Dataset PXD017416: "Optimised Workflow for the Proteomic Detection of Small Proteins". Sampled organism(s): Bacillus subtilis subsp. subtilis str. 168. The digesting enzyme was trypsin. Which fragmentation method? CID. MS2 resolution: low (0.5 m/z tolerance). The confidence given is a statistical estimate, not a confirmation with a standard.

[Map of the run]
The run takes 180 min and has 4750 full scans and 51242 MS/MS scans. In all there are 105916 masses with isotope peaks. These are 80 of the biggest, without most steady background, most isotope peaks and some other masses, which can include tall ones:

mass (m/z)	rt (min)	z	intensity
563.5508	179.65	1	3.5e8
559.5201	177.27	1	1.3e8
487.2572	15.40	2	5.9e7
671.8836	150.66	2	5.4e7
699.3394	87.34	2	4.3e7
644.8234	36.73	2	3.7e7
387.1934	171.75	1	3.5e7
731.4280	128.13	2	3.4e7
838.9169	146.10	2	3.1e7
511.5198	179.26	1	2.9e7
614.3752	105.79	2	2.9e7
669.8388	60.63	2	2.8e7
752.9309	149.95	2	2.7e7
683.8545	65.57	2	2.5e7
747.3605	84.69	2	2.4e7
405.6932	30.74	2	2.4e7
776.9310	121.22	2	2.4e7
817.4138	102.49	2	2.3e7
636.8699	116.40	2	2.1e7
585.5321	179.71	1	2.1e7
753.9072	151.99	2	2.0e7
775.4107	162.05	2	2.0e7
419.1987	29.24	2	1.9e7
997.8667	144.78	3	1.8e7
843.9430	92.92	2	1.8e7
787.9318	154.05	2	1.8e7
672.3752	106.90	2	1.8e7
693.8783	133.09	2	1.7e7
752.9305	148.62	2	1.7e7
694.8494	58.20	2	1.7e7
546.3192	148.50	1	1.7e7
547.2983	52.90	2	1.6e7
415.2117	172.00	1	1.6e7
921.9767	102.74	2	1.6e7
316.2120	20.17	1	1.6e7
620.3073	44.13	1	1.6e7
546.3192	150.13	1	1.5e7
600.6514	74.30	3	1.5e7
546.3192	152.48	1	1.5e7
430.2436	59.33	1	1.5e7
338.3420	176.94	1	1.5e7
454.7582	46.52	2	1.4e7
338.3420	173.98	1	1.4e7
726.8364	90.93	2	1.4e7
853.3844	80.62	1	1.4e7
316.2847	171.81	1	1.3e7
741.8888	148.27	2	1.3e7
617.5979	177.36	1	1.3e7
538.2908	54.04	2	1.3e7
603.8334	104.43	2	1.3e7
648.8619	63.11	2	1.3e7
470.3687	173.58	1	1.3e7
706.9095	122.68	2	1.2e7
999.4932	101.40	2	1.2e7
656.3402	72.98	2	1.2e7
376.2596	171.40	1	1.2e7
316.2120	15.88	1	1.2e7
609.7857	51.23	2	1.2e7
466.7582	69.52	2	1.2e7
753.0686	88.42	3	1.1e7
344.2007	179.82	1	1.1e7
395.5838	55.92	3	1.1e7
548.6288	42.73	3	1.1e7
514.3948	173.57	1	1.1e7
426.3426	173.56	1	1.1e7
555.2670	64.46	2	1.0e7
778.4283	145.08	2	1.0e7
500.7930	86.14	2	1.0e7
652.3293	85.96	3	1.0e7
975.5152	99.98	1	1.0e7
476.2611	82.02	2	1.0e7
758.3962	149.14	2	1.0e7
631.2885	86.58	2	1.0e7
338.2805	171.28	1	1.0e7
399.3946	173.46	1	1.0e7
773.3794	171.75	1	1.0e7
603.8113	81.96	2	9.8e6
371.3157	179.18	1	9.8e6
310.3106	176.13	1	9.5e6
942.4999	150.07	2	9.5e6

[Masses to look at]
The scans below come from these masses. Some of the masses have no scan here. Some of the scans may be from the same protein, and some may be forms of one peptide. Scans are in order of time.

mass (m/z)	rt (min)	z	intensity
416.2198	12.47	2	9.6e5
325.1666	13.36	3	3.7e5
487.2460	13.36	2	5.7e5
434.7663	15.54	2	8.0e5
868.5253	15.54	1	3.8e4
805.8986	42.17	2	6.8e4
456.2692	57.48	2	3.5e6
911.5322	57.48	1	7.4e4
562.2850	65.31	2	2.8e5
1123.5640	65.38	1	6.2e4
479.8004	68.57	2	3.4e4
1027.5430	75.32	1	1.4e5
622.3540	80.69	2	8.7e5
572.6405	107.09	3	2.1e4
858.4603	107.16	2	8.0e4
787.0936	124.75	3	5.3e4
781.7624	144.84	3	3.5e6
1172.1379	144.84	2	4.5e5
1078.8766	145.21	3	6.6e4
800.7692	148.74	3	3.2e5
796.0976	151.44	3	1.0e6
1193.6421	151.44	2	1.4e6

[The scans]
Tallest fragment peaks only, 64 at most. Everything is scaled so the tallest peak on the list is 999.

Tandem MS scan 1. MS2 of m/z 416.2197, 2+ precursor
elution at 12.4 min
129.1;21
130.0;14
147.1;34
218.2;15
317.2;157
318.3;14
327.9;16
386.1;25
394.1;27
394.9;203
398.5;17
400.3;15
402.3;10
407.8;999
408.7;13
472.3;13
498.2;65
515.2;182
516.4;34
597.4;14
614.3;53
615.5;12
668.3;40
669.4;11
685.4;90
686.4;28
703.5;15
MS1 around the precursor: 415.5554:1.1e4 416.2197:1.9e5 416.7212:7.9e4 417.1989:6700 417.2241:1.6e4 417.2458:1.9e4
Fragment matches: y1-H2O (129.1) | y1 (147.1) | y2 (218.2) | y3 (317.2) | b4-NH3 (498.2) | b4 (515.2) | b4 M+1 (516.4) | b6-NH3 (668.3) | b6-NH3 M+1 (669.4) | b6 (685.4) | b6 M+1 (686.4)
Shortlist:
1) (carb)-RAEDVAK	probable
Source protein: Small ribosomal subunit protein uS5 (rpsE, P21467)

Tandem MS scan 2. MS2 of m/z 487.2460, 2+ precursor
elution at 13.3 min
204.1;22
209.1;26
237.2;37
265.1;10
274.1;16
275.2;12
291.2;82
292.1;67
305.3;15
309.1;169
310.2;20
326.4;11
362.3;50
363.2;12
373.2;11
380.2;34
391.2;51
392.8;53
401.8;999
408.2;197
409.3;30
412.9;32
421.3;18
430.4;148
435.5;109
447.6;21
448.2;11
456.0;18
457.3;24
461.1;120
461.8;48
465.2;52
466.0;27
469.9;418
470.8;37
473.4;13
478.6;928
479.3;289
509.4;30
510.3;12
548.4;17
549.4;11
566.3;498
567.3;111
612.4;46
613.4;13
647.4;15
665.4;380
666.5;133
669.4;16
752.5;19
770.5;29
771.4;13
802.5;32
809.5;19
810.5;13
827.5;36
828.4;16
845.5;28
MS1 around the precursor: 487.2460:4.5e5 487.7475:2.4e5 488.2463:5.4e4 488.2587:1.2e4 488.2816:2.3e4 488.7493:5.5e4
Fragment matches: y2 (204.1) | b3-H2O (291.2) | b3 (309.1) | y4 (362.3) | y4 M+1 (363.2) | a4 (380.2) | b4-NH3 (391.2) | y8 2+ (401.8) | b4 (408.2) | b4 M+1 (409.3) | y9 2+ (430.4) | b5 (465.2) | precursor-H2O 2+ (478.6) | y5 (509.4) | y5 M+1 (510.3) | y6 (566.3) | y6 M+1 (567.3) | b6 (612.4) | b6 M+1 (613.4) | y7 (665.4) | y7 M+1 (666.5) | b8 (770.5) | b8 M+1 (771.4) | y8 (802.5) | b9 (827.5) | b9 M+1 (828.4)
Shortlist:
1) NGHVGFGTGK	secure
Source protein: Small ribosomal subunit protein uS5 (rpsE, P21467)

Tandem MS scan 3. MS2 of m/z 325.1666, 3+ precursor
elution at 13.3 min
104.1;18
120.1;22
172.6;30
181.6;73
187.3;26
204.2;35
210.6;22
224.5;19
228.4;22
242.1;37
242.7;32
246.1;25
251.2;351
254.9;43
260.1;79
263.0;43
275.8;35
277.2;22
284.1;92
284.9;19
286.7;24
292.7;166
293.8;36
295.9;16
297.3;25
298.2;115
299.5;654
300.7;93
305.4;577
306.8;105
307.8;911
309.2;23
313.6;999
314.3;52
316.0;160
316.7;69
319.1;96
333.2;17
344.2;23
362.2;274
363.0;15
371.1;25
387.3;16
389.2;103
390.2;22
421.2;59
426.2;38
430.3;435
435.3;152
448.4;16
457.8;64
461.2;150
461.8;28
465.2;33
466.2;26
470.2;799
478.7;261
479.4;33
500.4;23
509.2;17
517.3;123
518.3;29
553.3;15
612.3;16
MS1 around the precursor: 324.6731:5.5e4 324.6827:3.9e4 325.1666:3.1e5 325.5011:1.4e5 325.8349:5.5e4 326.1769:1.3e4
Same neutral mass as scan 2, at another charge and at about the same time. Shared peaks include scan 2's b3, b5, y2, y4 and y9 2+.
Fragment matches: imm F (120.1) | y2 (204.2) | y6 2+ (284.1) | y3 (305.4) | b6 2+ (306.8) | b3 (309.2) | y4-H2O (344.2) | y4 (362.2) | y4 M+1 (363.0) | y9 2+ (430.3) | b5 (465.2)
Shortlist:
1) NGHVGFGTGK	secure
Source protein: Small ribosomal subunit protein uS5 (rpsE, P21467)

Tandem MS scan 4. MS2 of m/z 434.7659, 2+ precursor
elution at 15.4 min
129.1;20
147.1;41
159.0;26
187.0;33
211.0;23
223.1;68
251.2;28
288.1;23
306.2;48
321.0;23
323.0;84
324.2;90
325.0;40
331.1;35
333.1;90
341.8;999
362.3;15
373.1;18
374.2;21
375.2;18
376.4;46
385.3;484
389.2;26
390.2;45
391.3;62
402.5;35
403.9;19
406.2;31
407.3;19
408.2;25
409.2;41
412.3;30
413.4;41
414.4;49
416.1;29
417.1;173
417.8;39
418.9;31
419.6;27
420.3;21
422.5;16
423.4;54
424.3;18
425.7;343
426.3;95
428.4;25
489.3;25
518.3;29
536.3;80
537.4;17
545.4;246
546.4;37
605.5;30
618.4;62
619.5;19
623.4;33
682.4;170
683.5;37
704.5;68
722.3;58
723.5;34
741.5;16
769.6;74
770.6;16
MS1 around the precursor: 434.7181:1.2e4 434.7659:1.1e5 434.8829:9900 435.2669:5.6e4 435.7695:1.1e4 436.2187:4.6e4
Fragment matches: y1 (147.1) | a2 (159.0) | b3-H2O (306.2) | b3 (324.2) | y3 (333.1) | y6 2+ (341.8) | y7 2+ (385.3) | precursor-H2O 2+ (425.7) | b5-H2O (518.3) | b5 (536.3) | b5 M+1 (537.4) | y5 (545.4) | y5 M+1 (546.4) | b6 (623.4) | y6 (682.4) | y6 M+1 (683.5) | b7-H2O (704.5)
Shortlist:
1) VSHLVSVK	secure
Source protein: Large ribosomal subunit protein uL30 (rpmD, P19947)

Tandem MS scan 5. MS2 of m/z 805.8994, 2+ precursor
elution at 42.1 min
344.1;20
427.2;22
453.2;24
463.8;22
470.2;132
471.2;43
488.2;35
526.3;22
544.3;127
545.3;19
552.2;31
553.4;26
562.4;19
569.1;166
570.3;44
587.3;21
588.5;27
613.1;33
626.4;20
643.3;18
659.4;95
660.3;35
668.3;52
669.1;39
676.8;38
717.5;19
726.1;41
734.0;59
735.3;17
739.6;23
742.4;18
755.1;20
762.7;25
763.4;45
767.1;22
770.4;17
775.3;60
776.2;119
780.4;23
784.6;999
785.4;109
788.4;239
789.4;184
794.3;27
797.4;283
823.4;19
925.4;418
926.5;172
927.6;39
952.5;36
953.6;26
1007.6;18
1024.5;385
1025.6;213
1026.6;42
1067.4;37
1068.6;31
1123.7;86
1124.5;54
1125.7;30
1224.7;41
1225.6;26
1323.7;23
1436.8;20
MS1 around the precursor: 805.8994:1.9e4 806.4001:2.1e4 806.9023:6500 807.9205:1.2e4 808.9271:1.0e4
Fragment matches: b4-H2O (470.2) | b4 (488.2) | y5-H2O (526.3) | y5 (544.3) | y5 M+1 (545.3) | b5-H2O (569.1) | b5 (587.3) | y6 (659.4) | y6 M+1 (660.3) | b6-H2O (668.3) | y12 2+ (676.8) | y13 2+ (734.0) | y7-H2O (770.4) | y7 (788.4) | b7 (823.4) | y8 (925.4) | y8 M+1 (926.5) | b8 (952.5) | b8 M+1 (953.6) | y9 (1024.5) | y9 M+1 (1025.6) | b9 (1067.4) | b9 M+1 (1068.6) | y10 (1123.7) | y10 M+1 (1124.5) | y11 (1224.7) | y11 M+1 (1225.6) | b12 (1323.7) | b13 (1436.8)
Shortlist:
1) (carb)-TNQTVVHEDNAAIR	favoured
Source protein: Large ribosomal subunit protein uL30 (rpmD, P19947), if the peptide is right

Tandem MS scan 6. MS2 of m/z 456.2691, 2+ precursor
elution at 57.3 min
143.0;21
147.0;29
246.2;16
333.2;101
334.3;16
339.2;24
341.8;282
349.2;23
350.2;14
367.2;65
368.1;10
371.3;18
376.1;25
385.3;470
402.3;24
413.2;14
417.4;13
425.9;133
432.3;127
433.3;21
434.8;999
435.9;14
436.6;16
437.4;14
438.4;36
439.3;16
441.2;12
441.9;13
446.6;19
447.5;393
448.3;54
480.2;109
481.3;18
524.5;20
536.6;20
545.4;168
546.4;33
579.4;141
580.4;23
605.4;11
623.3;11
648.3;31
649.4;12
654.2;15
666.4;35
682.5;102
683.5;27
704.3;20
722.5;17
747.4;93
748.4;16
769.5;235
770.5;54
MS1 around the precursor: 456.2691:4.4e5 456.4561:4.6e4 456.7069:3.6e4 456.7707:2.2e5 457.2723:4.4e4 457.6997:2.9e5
Compared with scan 4, this peptide measures about 43.01 Da heavier. Recurring here: scan 4's y1, y3, y5, y6, y6 2+ and y7 2+. Moved by the same mass: that scan's b3 to 367.2, b5 to 579.4, b6 to 666.4.
Fragment matches: b1 (143.0) | y1 (147.0) | y3 (333.2) | a3 (339.2) | y6 2+ (341.8) | b3-H2O (349.2) | b3 (367.2) | b3 M+1 (368.1) | y7 2+ (385.3) | y4 (432.3) | y4 M+1 (433.3) | precursor-H2O 2+ (447.5) | b4 (480.2) | b4 M+1 (481.3) | y5 (545.4) | y5 M+1 (546.4) | b5 (579.4) | b5 M+1 (580.4) | b6-H2O (648.3) | b6-H2O M+1 (649.4) | b6 (666.4) | y6 (682.5) | y6 M+1 (683.5) | b7-H2O (747.4) | b7-H2O M+1 (748.4) | y7 (769.5) | y7 M+1 (770.5)
Shortlist:
1) (carb)-VSHLVSVK	probable
Source protein: Large ribosomal subunit protein uL30 (rpmD, P19947)

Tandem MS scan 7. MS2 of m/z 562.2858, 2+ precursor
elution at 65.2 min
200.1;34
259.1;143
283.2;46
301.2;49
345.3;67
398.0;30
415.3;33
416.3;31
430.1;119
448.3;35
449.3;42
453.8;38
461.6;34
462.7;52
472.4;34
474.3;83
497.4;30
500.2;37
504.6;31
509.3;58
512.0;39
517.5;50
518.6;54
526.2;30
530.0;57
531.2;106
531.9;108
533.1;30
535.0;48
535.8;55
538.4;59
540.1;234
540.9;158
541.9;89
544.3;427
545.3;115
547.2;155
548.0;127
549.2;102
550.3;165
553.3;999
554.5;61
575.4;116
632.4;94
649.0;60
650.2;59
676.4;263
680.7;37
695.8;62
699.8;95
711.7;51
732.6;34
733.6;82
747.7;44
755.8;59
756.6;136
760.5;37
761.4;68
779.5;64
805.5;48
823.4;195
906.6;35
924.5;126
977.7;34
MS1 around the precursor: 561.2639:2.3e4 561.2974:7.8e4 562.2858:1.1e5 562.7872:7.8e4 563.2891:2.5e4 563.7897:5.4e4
Fragment matches: b2 (200.1) | b3-H2O (283.2) | b3 (301.2) | y3 (345.3) | b4 (448.3) | y4 (474.3) | b5 (549.2) | precursor-H2O 2+ (553.3) | y5 (575.4) | b6-H2O (632.4) | y6 (676.4) | b7-H2O (761.4) | b7 (779.5) | y7-H2O (805.5) | y7 (823.4) | y8-H2O (906.6) | y8 (924.5)
Shortlist:
1) (carb)-GVTFTTEPTK	probable
Source protein: Uncharacterized protein YurT (yurT, O32161)

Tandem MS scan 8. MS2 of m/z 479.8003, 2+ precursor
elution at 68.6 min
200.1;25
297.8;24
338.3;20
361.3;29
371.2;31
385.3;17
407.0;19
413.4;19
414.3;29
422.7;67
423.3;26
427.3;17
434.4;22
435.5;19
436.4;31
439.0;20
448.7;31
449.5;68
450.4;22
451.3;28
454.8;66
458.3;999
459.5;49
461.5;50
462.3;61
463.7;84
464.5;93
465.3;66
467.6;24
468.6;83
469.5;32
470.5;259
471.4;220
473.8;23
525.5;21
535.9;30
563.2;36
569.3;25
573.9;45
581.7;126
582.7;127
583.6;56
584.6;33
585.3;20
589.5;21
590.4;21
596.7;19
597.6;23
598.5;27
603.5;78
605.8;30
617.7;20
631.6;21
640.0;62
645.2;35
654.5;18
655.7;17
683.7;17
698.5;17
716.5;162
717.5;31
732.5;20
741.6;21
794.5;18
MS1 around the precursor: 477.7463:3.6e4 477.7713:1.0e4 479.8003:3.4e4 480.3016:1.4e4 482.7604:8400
Fragment matches: y3 (361.3) | precursor-H2O 2+ (470.5) | y5-H2O (585.3) | b5 (598.5) | y5 (603.5) | y6 (716.5) | y6 M+1 (717.5)
Shortlist:
1) (carb)-AKLEITLK	probable
Source protein: Large ribosomal subunit protein uL30 (rpmD, P19947)

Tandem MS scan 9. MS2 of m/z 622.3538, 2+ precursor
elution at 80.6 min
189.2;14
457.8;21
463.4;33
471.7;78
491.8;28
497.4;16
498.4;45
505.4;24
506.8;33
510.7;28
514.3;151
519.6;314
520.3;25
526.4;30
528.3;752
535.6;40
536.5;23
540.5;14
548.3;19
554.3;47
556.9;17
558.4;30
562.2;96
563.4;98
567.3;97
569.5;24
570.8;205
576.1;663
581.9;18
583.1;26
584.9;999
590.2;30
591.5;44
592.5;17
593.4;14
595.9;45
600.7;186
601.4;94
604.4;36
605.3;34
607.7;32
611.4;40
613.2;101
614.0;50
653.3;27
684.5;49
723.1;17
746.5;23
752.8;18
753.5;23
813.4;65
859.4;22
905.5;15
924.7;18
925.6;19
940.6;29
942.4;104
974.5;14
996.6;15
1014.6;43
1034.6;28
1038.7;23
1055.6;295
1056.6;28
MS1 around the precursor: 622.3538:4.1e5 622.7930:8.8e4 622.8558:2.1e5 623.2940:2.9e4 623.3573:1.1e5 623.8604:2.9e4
Fragment matches: b4 (498.4) | b9 2+ (528.3) | b5-H2O (567.3) | b10 2+ (584.9) | precursor-H2O 2+ (613.2) | b6 (684.5) | y7 (746.5) | b7 (813.4) | b8 (942.4) | b9 (1055.6) | b9 M+1 (1056.6)
Shortlist:
1) LRGK(carb)SVEELLG	uncertain
2) (carb)-LRGKSVEELLG	uncertain
Source protein: Small ribosomal subunit protein uS5 (rpsE, P21467)

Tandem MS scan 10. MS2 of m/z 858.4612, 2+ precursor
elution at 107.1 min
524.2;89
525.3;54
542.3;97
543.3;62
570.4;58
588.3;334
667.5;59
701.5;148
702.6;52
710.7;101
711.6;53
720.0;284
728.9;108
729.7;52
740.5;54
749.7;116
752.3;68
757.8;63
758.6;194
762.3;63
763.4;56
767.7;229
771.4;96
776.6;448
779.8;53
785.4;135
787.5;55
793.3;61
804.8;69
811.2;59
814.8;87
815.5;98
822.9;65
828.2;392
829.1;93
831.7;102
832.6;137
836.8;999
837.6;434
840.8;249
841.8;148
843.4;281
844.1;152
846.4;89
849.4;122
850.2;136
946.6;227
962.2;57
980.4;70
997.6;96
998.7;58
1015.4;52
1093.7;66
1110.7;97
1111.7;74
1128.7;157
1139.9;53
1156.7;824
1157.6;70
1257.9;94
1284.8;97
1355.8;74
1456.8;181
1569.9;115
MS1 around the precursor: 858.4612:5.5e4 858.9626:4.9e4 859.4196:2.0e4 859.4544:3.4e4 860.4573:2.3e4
Fragment matches: b6-H2O (542.3) | y5-H2O (570.4) | y5 (588.3) | y6 (701.5) | y6 M+1 (702.6) | y14-H2O 2+ (749.7) | b8-H2O (752.3) | y14 2+ (758.6) | b15-H2O 2+ (776.6) | y7 (832.6) | precursor-H2O 2+ (849.4) | y8 (946.6) | b10-H2O (997.6) | b10-H2O M+1 (998.7) | b10 (1015.4) | b11 (1128.7) | y10 (1156.7) | y10 M+1 (1157.6) | y11 (1257.9) | b12 (1284.8) | b13 (1355.8) | b14 (1456.8) | b15 (1569.9)
Shortlist:
1) SLGSNTPINMIRATLQ	secure
Source protein: Small ribosomal subunit protein uS5 (rpsE, P21467)

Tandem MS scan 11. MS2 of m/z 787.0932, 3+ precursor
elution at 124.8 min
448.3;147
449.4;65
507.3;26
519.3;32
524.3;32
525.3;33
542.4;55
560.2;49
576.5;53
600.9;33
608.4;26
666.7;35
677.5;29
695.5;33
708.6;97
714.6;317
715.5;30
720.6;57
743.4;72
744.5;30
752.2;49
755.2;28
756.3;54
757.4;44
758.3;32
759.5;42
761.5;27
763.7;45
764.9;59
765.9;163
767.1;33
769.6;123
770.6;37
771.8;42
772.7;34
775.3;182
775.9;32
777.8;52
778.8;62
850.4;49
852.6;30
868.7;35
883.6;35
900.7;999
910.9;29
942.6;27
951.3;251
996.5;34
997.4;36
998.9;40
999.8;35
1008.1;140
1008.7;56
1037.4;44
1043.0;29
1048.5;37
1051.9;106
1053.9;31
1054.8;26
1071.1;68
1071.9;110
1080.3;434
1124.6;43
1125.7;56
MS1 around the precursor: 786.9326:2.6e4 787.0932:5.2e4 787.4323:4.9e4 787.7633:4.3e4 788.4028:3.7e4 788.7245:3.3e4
Fragment matches: b6 (560.2) | y20-H2O 3+ (714.6) | y16 2+ (900.7) | y17 2+ (951.3) | y18 2+ (1008.1) | y19 2+ (1051.9) | y20-NH3 2+ (1071.9) | y20 2+ (1080.3)
Shortlist:
1) SLGSNTPINM(ox)IRATLQGLSELK	probable
Source protein: Small ribosomal subunit protein uS5 (rpsE, P21467)

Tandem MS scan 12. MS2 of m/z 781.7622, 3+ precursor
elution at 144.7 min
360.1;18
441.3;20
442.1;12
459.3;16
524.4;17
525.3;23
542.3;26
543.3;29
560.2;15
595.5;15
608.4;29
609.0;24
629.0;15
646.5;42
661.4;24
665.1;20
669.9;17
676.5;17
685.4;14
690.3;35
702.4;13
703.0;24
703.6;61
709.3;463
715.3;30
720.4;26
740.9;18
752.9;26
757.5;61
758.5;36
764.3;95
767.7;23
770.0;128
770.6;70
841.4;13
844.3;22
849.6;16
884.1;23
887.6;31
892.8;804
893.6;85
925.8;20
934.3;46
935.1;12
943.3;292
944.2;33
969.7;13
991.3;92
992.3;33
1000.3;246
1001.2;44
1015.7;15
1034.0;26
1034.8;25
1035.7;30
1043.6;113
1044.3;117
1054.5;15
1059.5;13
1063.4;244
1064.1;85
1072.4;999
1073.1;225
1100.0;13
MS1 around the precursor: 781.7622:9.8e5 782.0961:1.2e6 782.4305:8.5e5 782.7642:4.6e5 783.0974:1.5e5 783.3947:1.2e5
Relative to scan 11, this peptide measures about 15.99 Da lighter. Shifted by that mass, divided by the ion's charge: scan 11's y16 2+ to 892.8, y17 2+ to 943.3, y18 2+ to 1000.3, y19 2+ to 1043.6, y20 2+ to 1072.4.
Fragment matches: b6-H2O (542.3) | b6-NH3 (543.3) | y11 2+ (608.4) | y6 (646.5) | y20-H2O 3+ (709.3) | y7-NH3 (757.5) | y7-NH3 M+1 (758.5) | b8 (770.6) | y15 2+ (844.3) | y8 (887.6) | y16 2+ (892.8) | y17 2+ (943.3) | y18-H2O 2+ (991.3) | y18 2+ (1000.3) | y19 2+ (1043.6) | y20-H2O 2+ (1063.4) | y20 2+ (1072.4)
Shortlist:
1) SLGSNTPINMIRATLQGLSELK	secure
Source protein: Small ribosomal subunit protein uS5 (rpsE, P21467)

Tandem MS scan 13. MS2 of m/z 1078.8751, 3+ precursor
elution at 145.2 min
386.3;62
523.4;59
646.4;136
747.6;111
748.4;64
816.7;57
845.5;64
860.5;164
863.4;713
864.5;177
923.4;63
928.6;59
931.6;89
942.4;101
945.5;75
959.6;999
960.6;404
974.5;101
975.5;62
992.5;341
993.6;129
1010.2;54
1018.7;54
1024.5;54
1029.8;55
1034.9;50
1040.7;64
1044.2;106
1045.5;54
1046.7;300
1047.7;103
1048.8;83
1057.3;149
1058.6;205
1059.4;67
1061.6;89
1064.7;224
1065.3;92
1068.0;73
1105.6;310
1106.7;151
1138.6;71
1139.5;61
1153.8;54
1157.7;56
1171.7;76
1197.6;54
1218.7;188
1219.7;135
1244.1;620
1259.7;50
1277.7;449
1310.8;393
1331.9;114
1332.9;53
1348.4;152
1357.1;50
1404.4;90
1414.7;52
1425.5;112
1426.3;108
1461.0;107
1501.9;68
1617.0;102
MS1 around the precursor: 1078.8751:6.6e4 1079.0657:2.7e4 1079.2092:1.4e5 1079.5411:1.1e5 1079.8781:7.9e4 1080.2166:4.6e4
Fragment matches: y4 (386.3) | y5 (523.4) | b4 (646.4) | b5 (747.6) | y8-H2O (845.5) | b6 (860.5) | y8 (863.4) | y8 M+1 (864.5) | y17 2+ or a7 (931.6) | b7 (959.6) | b7 M+1 (960.6) | y9-H2O (974.5) | y9 (992.5) | y9 M+1 (993.6) | a8 (1018.7) | b8 or y19 2+ (1046.7) | y10 (1105.6) | y10 M+1 (1106.7) | y21 2+ (1138.6) | y11 (1218.7) | y11 M+1 (1219.7) | y12 (1331.9) | y12 M+1 (1332.9) | b24 2+ (1425.5) | y13 (1461.0) | b12 (1501.9) | b13 (1617.0)
Shortlist:
1) (carb)-FRWITLVSPDDQDGTELLLEPNEHPAAK	favoured
Source protein: Uncharacterized protein YurT (yurT, O32161), if the peptide is right

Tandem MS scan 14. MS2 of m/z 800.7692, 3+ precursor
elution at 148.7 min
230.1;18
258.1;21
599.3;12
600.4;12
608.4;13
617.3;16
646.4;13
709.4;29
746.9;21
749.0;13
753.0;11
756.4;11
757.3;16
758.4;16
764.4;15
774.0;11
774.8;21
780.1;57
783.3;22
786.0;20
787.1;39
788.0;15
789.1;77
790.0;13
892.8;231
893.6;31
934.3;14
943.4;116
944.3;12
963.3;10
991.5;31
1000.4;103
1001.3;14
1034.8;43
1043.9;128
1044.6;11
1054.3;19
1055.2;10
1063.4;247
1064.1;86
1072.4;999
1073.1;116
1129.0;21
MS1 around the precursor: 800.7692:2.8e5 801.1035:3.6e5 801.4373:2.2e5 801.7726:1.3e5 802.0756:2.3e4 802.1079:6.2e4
Compared with scan 12, this peptide measures about 57.02 Da heavier. Recurring here: that scan's y16 2+, y17 2+, y18 2+ and y19 2+.
Fragment matches: b2 (258.1) | y16 2+ (892.8) | y17 2+ (943.4) | y18 2+ (1000.4) | y19 2+ (1043.9) | y20-H2O 2+ or y20-NH3 2+ (1063.4) | y20 2+ or b10 (1072.4) | y21 2+ (1129.0)
Shortlist:
1) (cam)-SLGSNTPINMIRATLQGLSELK	probable
Source protein: Small ribosomal subunit protein uS5 (rpsE, P21467)

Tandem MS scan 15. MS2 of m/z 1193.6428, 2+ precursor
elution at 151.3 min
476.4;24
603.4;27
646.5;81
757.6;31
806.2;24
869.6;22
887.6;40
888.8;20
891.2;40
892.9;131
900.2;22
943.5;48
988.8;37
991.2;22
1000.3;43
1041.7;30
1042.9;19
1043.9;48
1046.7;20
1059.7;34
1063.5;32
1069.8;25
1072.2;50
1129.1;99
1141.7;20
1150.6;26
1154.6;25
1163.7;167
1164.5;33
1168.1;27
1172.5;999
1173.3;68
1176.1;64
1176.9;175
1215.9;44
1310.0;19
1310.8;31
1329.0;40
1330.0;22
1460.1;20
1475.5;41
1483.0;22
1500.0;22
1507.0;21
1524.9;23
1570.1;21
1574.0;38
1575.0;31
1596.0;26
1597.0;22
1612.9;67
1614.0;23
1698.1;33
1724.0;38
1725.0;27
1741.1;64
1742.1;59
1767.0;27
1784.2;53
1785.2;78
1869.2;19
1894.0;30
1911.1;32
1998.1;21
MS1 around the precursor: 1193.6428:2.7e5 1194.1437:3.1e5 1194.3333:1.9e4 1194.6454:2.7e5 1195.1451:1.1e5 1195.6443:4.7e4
Relative to scan 14, the neutral mass is about 14.01 Da lighter. The peaks in common include that scan's y16 2+, y19 2+ and y21 2+.
Fragment matches: y4 (476.4) | b6 (603.4) | y6 (646.5) | y7-NH3 (757.6) | y8-H2O (869.6) | y8 (887.6) | y8 M+1 (888.8) | y16 2+ (892.9) | y9 (988.8) | y19 2+ (1043.9) | y10 (1059.7) | y20 2+ (1072.2) | y21 2+ (1129.1) | b11-NH3 (1154.6) | y11 (1215.9) | b12-H2O (1310.0) | y12 (1329.0) | y12 M+1 (1330.0) | y13 (1460.1) | b14-NH3 (1483.0) | b14 (1500.0) | y14 (1574.0) | y14 M+1 (1575.0) | b15-NH3 (1596.0) | b15-NH3 M+1 (1597.0) | b15 (1612.9) | b15 M+1 (1614.0) | b16-NH3 (1724.0) | b16-NH3 M+1 (1725.0) | b16 (1741.1) | b16 M+1 (1742.1) | y16 (1784.2) | b18-NH3 (1894.0) | b18 (1911.1) | b19 (1998.1)
Shortlist:
1) (carb)-SLGSNTPINMIRATLQGLSELK	probable
Source protein: Small ribosomal subunit protein uS5 (rpsE, P21467)

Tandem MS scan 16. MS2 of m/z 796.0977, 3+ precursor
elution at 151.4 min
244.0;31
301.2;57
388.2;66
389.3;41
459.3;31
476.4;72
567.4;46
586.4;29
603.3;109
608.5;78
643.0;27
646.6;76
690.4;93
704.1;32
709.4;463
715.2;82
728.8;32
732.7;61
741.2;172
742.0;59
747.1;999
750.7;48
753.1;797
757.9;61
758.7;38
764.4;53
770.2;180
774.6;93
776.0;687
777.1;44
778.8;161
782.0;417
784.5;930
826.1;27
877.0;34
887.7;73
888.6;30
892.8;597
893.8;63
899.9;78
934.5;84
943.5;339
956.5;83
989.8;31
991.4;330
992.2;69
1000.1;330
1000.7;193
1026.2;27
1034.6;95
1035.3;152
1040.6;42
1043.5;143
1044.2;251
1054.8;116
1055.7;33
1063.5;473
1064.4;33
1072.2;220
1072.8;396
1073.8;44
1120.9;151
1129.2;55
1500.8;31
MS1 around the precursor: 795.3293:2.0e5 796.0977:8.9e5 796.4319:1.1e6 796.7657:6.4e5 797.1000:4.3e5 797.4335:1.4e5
The same neutral mass as scan 15, in a different charge state and at about the same time. The peaks in common include that scan's b6, y4, y6, y8, y16 2+, y19 2+ and y20 2+.
Fragment matches: b2 (244.0) | b3 (301.2) | b4 (388.2) | y4-NH3 (459.3) | y4 (476.4) | b6 (603.3) | y11 2+ (608.5) | y6 (646.6) | y20 3+ (715.2) | b14 2+ (750.7) | y21 3+ (753.1) | y7 (774.6) | y14-H2O 2+ or y14-NH3 2+ (778.8) | y8 (887.7) | y8 M+1 (888.6) | y16 2+ (892.8) | y17-NH3 2+ or y17-H2O 2+ (934.5) | y17 2+ (943.5) | b18 2+ (956.5) | y19-H2O 2+ (1034.6) | y19 2+ (1043.5) | y20 2+ (1072.2) | b21 2+ (1120.9)
Shortlist:
1) (carb)-SLGSNTPINMIRATLQGLSELK	probable
Source protein: Small ribosomal subunit protein uS5 (rpsE, P21467)

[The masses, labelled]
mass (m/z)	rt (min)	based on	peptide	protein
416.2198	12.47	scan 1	(carb)-RAEDVAK	rpsE
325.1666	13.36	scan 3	NGHVGFGTGK	rpsE
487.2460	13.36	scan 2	NGHVGFGTGK	rpsE
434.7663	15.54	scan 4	VSHLVSVK	rpmD
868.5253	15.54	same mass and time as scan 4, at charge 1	VSHLVSVK	rpmD
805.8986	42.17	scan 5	(carb)-TNQTVVHEDNAAIR (uncertain)	rpmD, if the peptide is right
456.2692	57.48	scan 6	(carb)-VSHLVSVK	rpmD
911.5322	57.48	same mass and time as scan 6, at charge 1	(carb)-VSHLVSVK	rpmD
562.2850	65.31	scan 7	(carb)-GVTFTTEPTK	yurT
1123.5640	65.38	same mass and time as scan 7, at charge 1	(carb)-GVTFTTEPTK	yurT
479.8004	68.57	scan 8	(carb)-AKLEITLK	rpmD
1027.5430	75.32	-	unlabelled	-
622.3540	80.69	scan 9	LRGK(carb)SVEELLG (site uncertain)	rpsE
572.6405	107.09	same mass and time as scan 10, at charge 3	SLGSNTPINMIRATLQ	rpsE
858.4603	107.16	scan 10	SLGSNTPINMIRATLQ	rpsE
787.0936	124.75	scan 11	SLGSNTPINM(ox)IRATLQGLSELK	rpsE
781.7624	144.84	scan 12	SLGSNTPINMIRATLQGLSELK	rpsE
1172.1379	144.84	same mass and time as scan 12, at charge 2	SLGSNTPINMIRATLQGLSELK	rpsE
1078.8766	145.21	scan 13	(carb)-FRWITLVSPDDQDGTELLLEPNEHPAAK (uncertain)	yurT, if the peptide is right
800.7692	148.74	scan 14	(cam)-SLGSNTPINMIRATLQGLSELK	rpsE
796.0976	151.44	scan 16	(carb)-SLGSNTPINMIRATLQGLSELK	rpsE
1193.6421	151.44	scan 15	(carb)-SLGSNTPINMIRATLQGLSELK	rpsE

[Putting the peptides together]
- Scans 1, 2, 3, 9, 10, 11, 12, 14, 15 and 16: 5 peptides of Small ribosomal subunit protein uS5 (rpsE, P21467). These scans cover residues 43-52 and 127-166 of its 166 residues.
- Scans 4, 6 and 8: 2 peptides of Large ribosomal subunit protein uL30 (rpmD, P19947). These scans cover residues 2-9 and 50-57 of its 59 residues. Scan 5 may belong here too.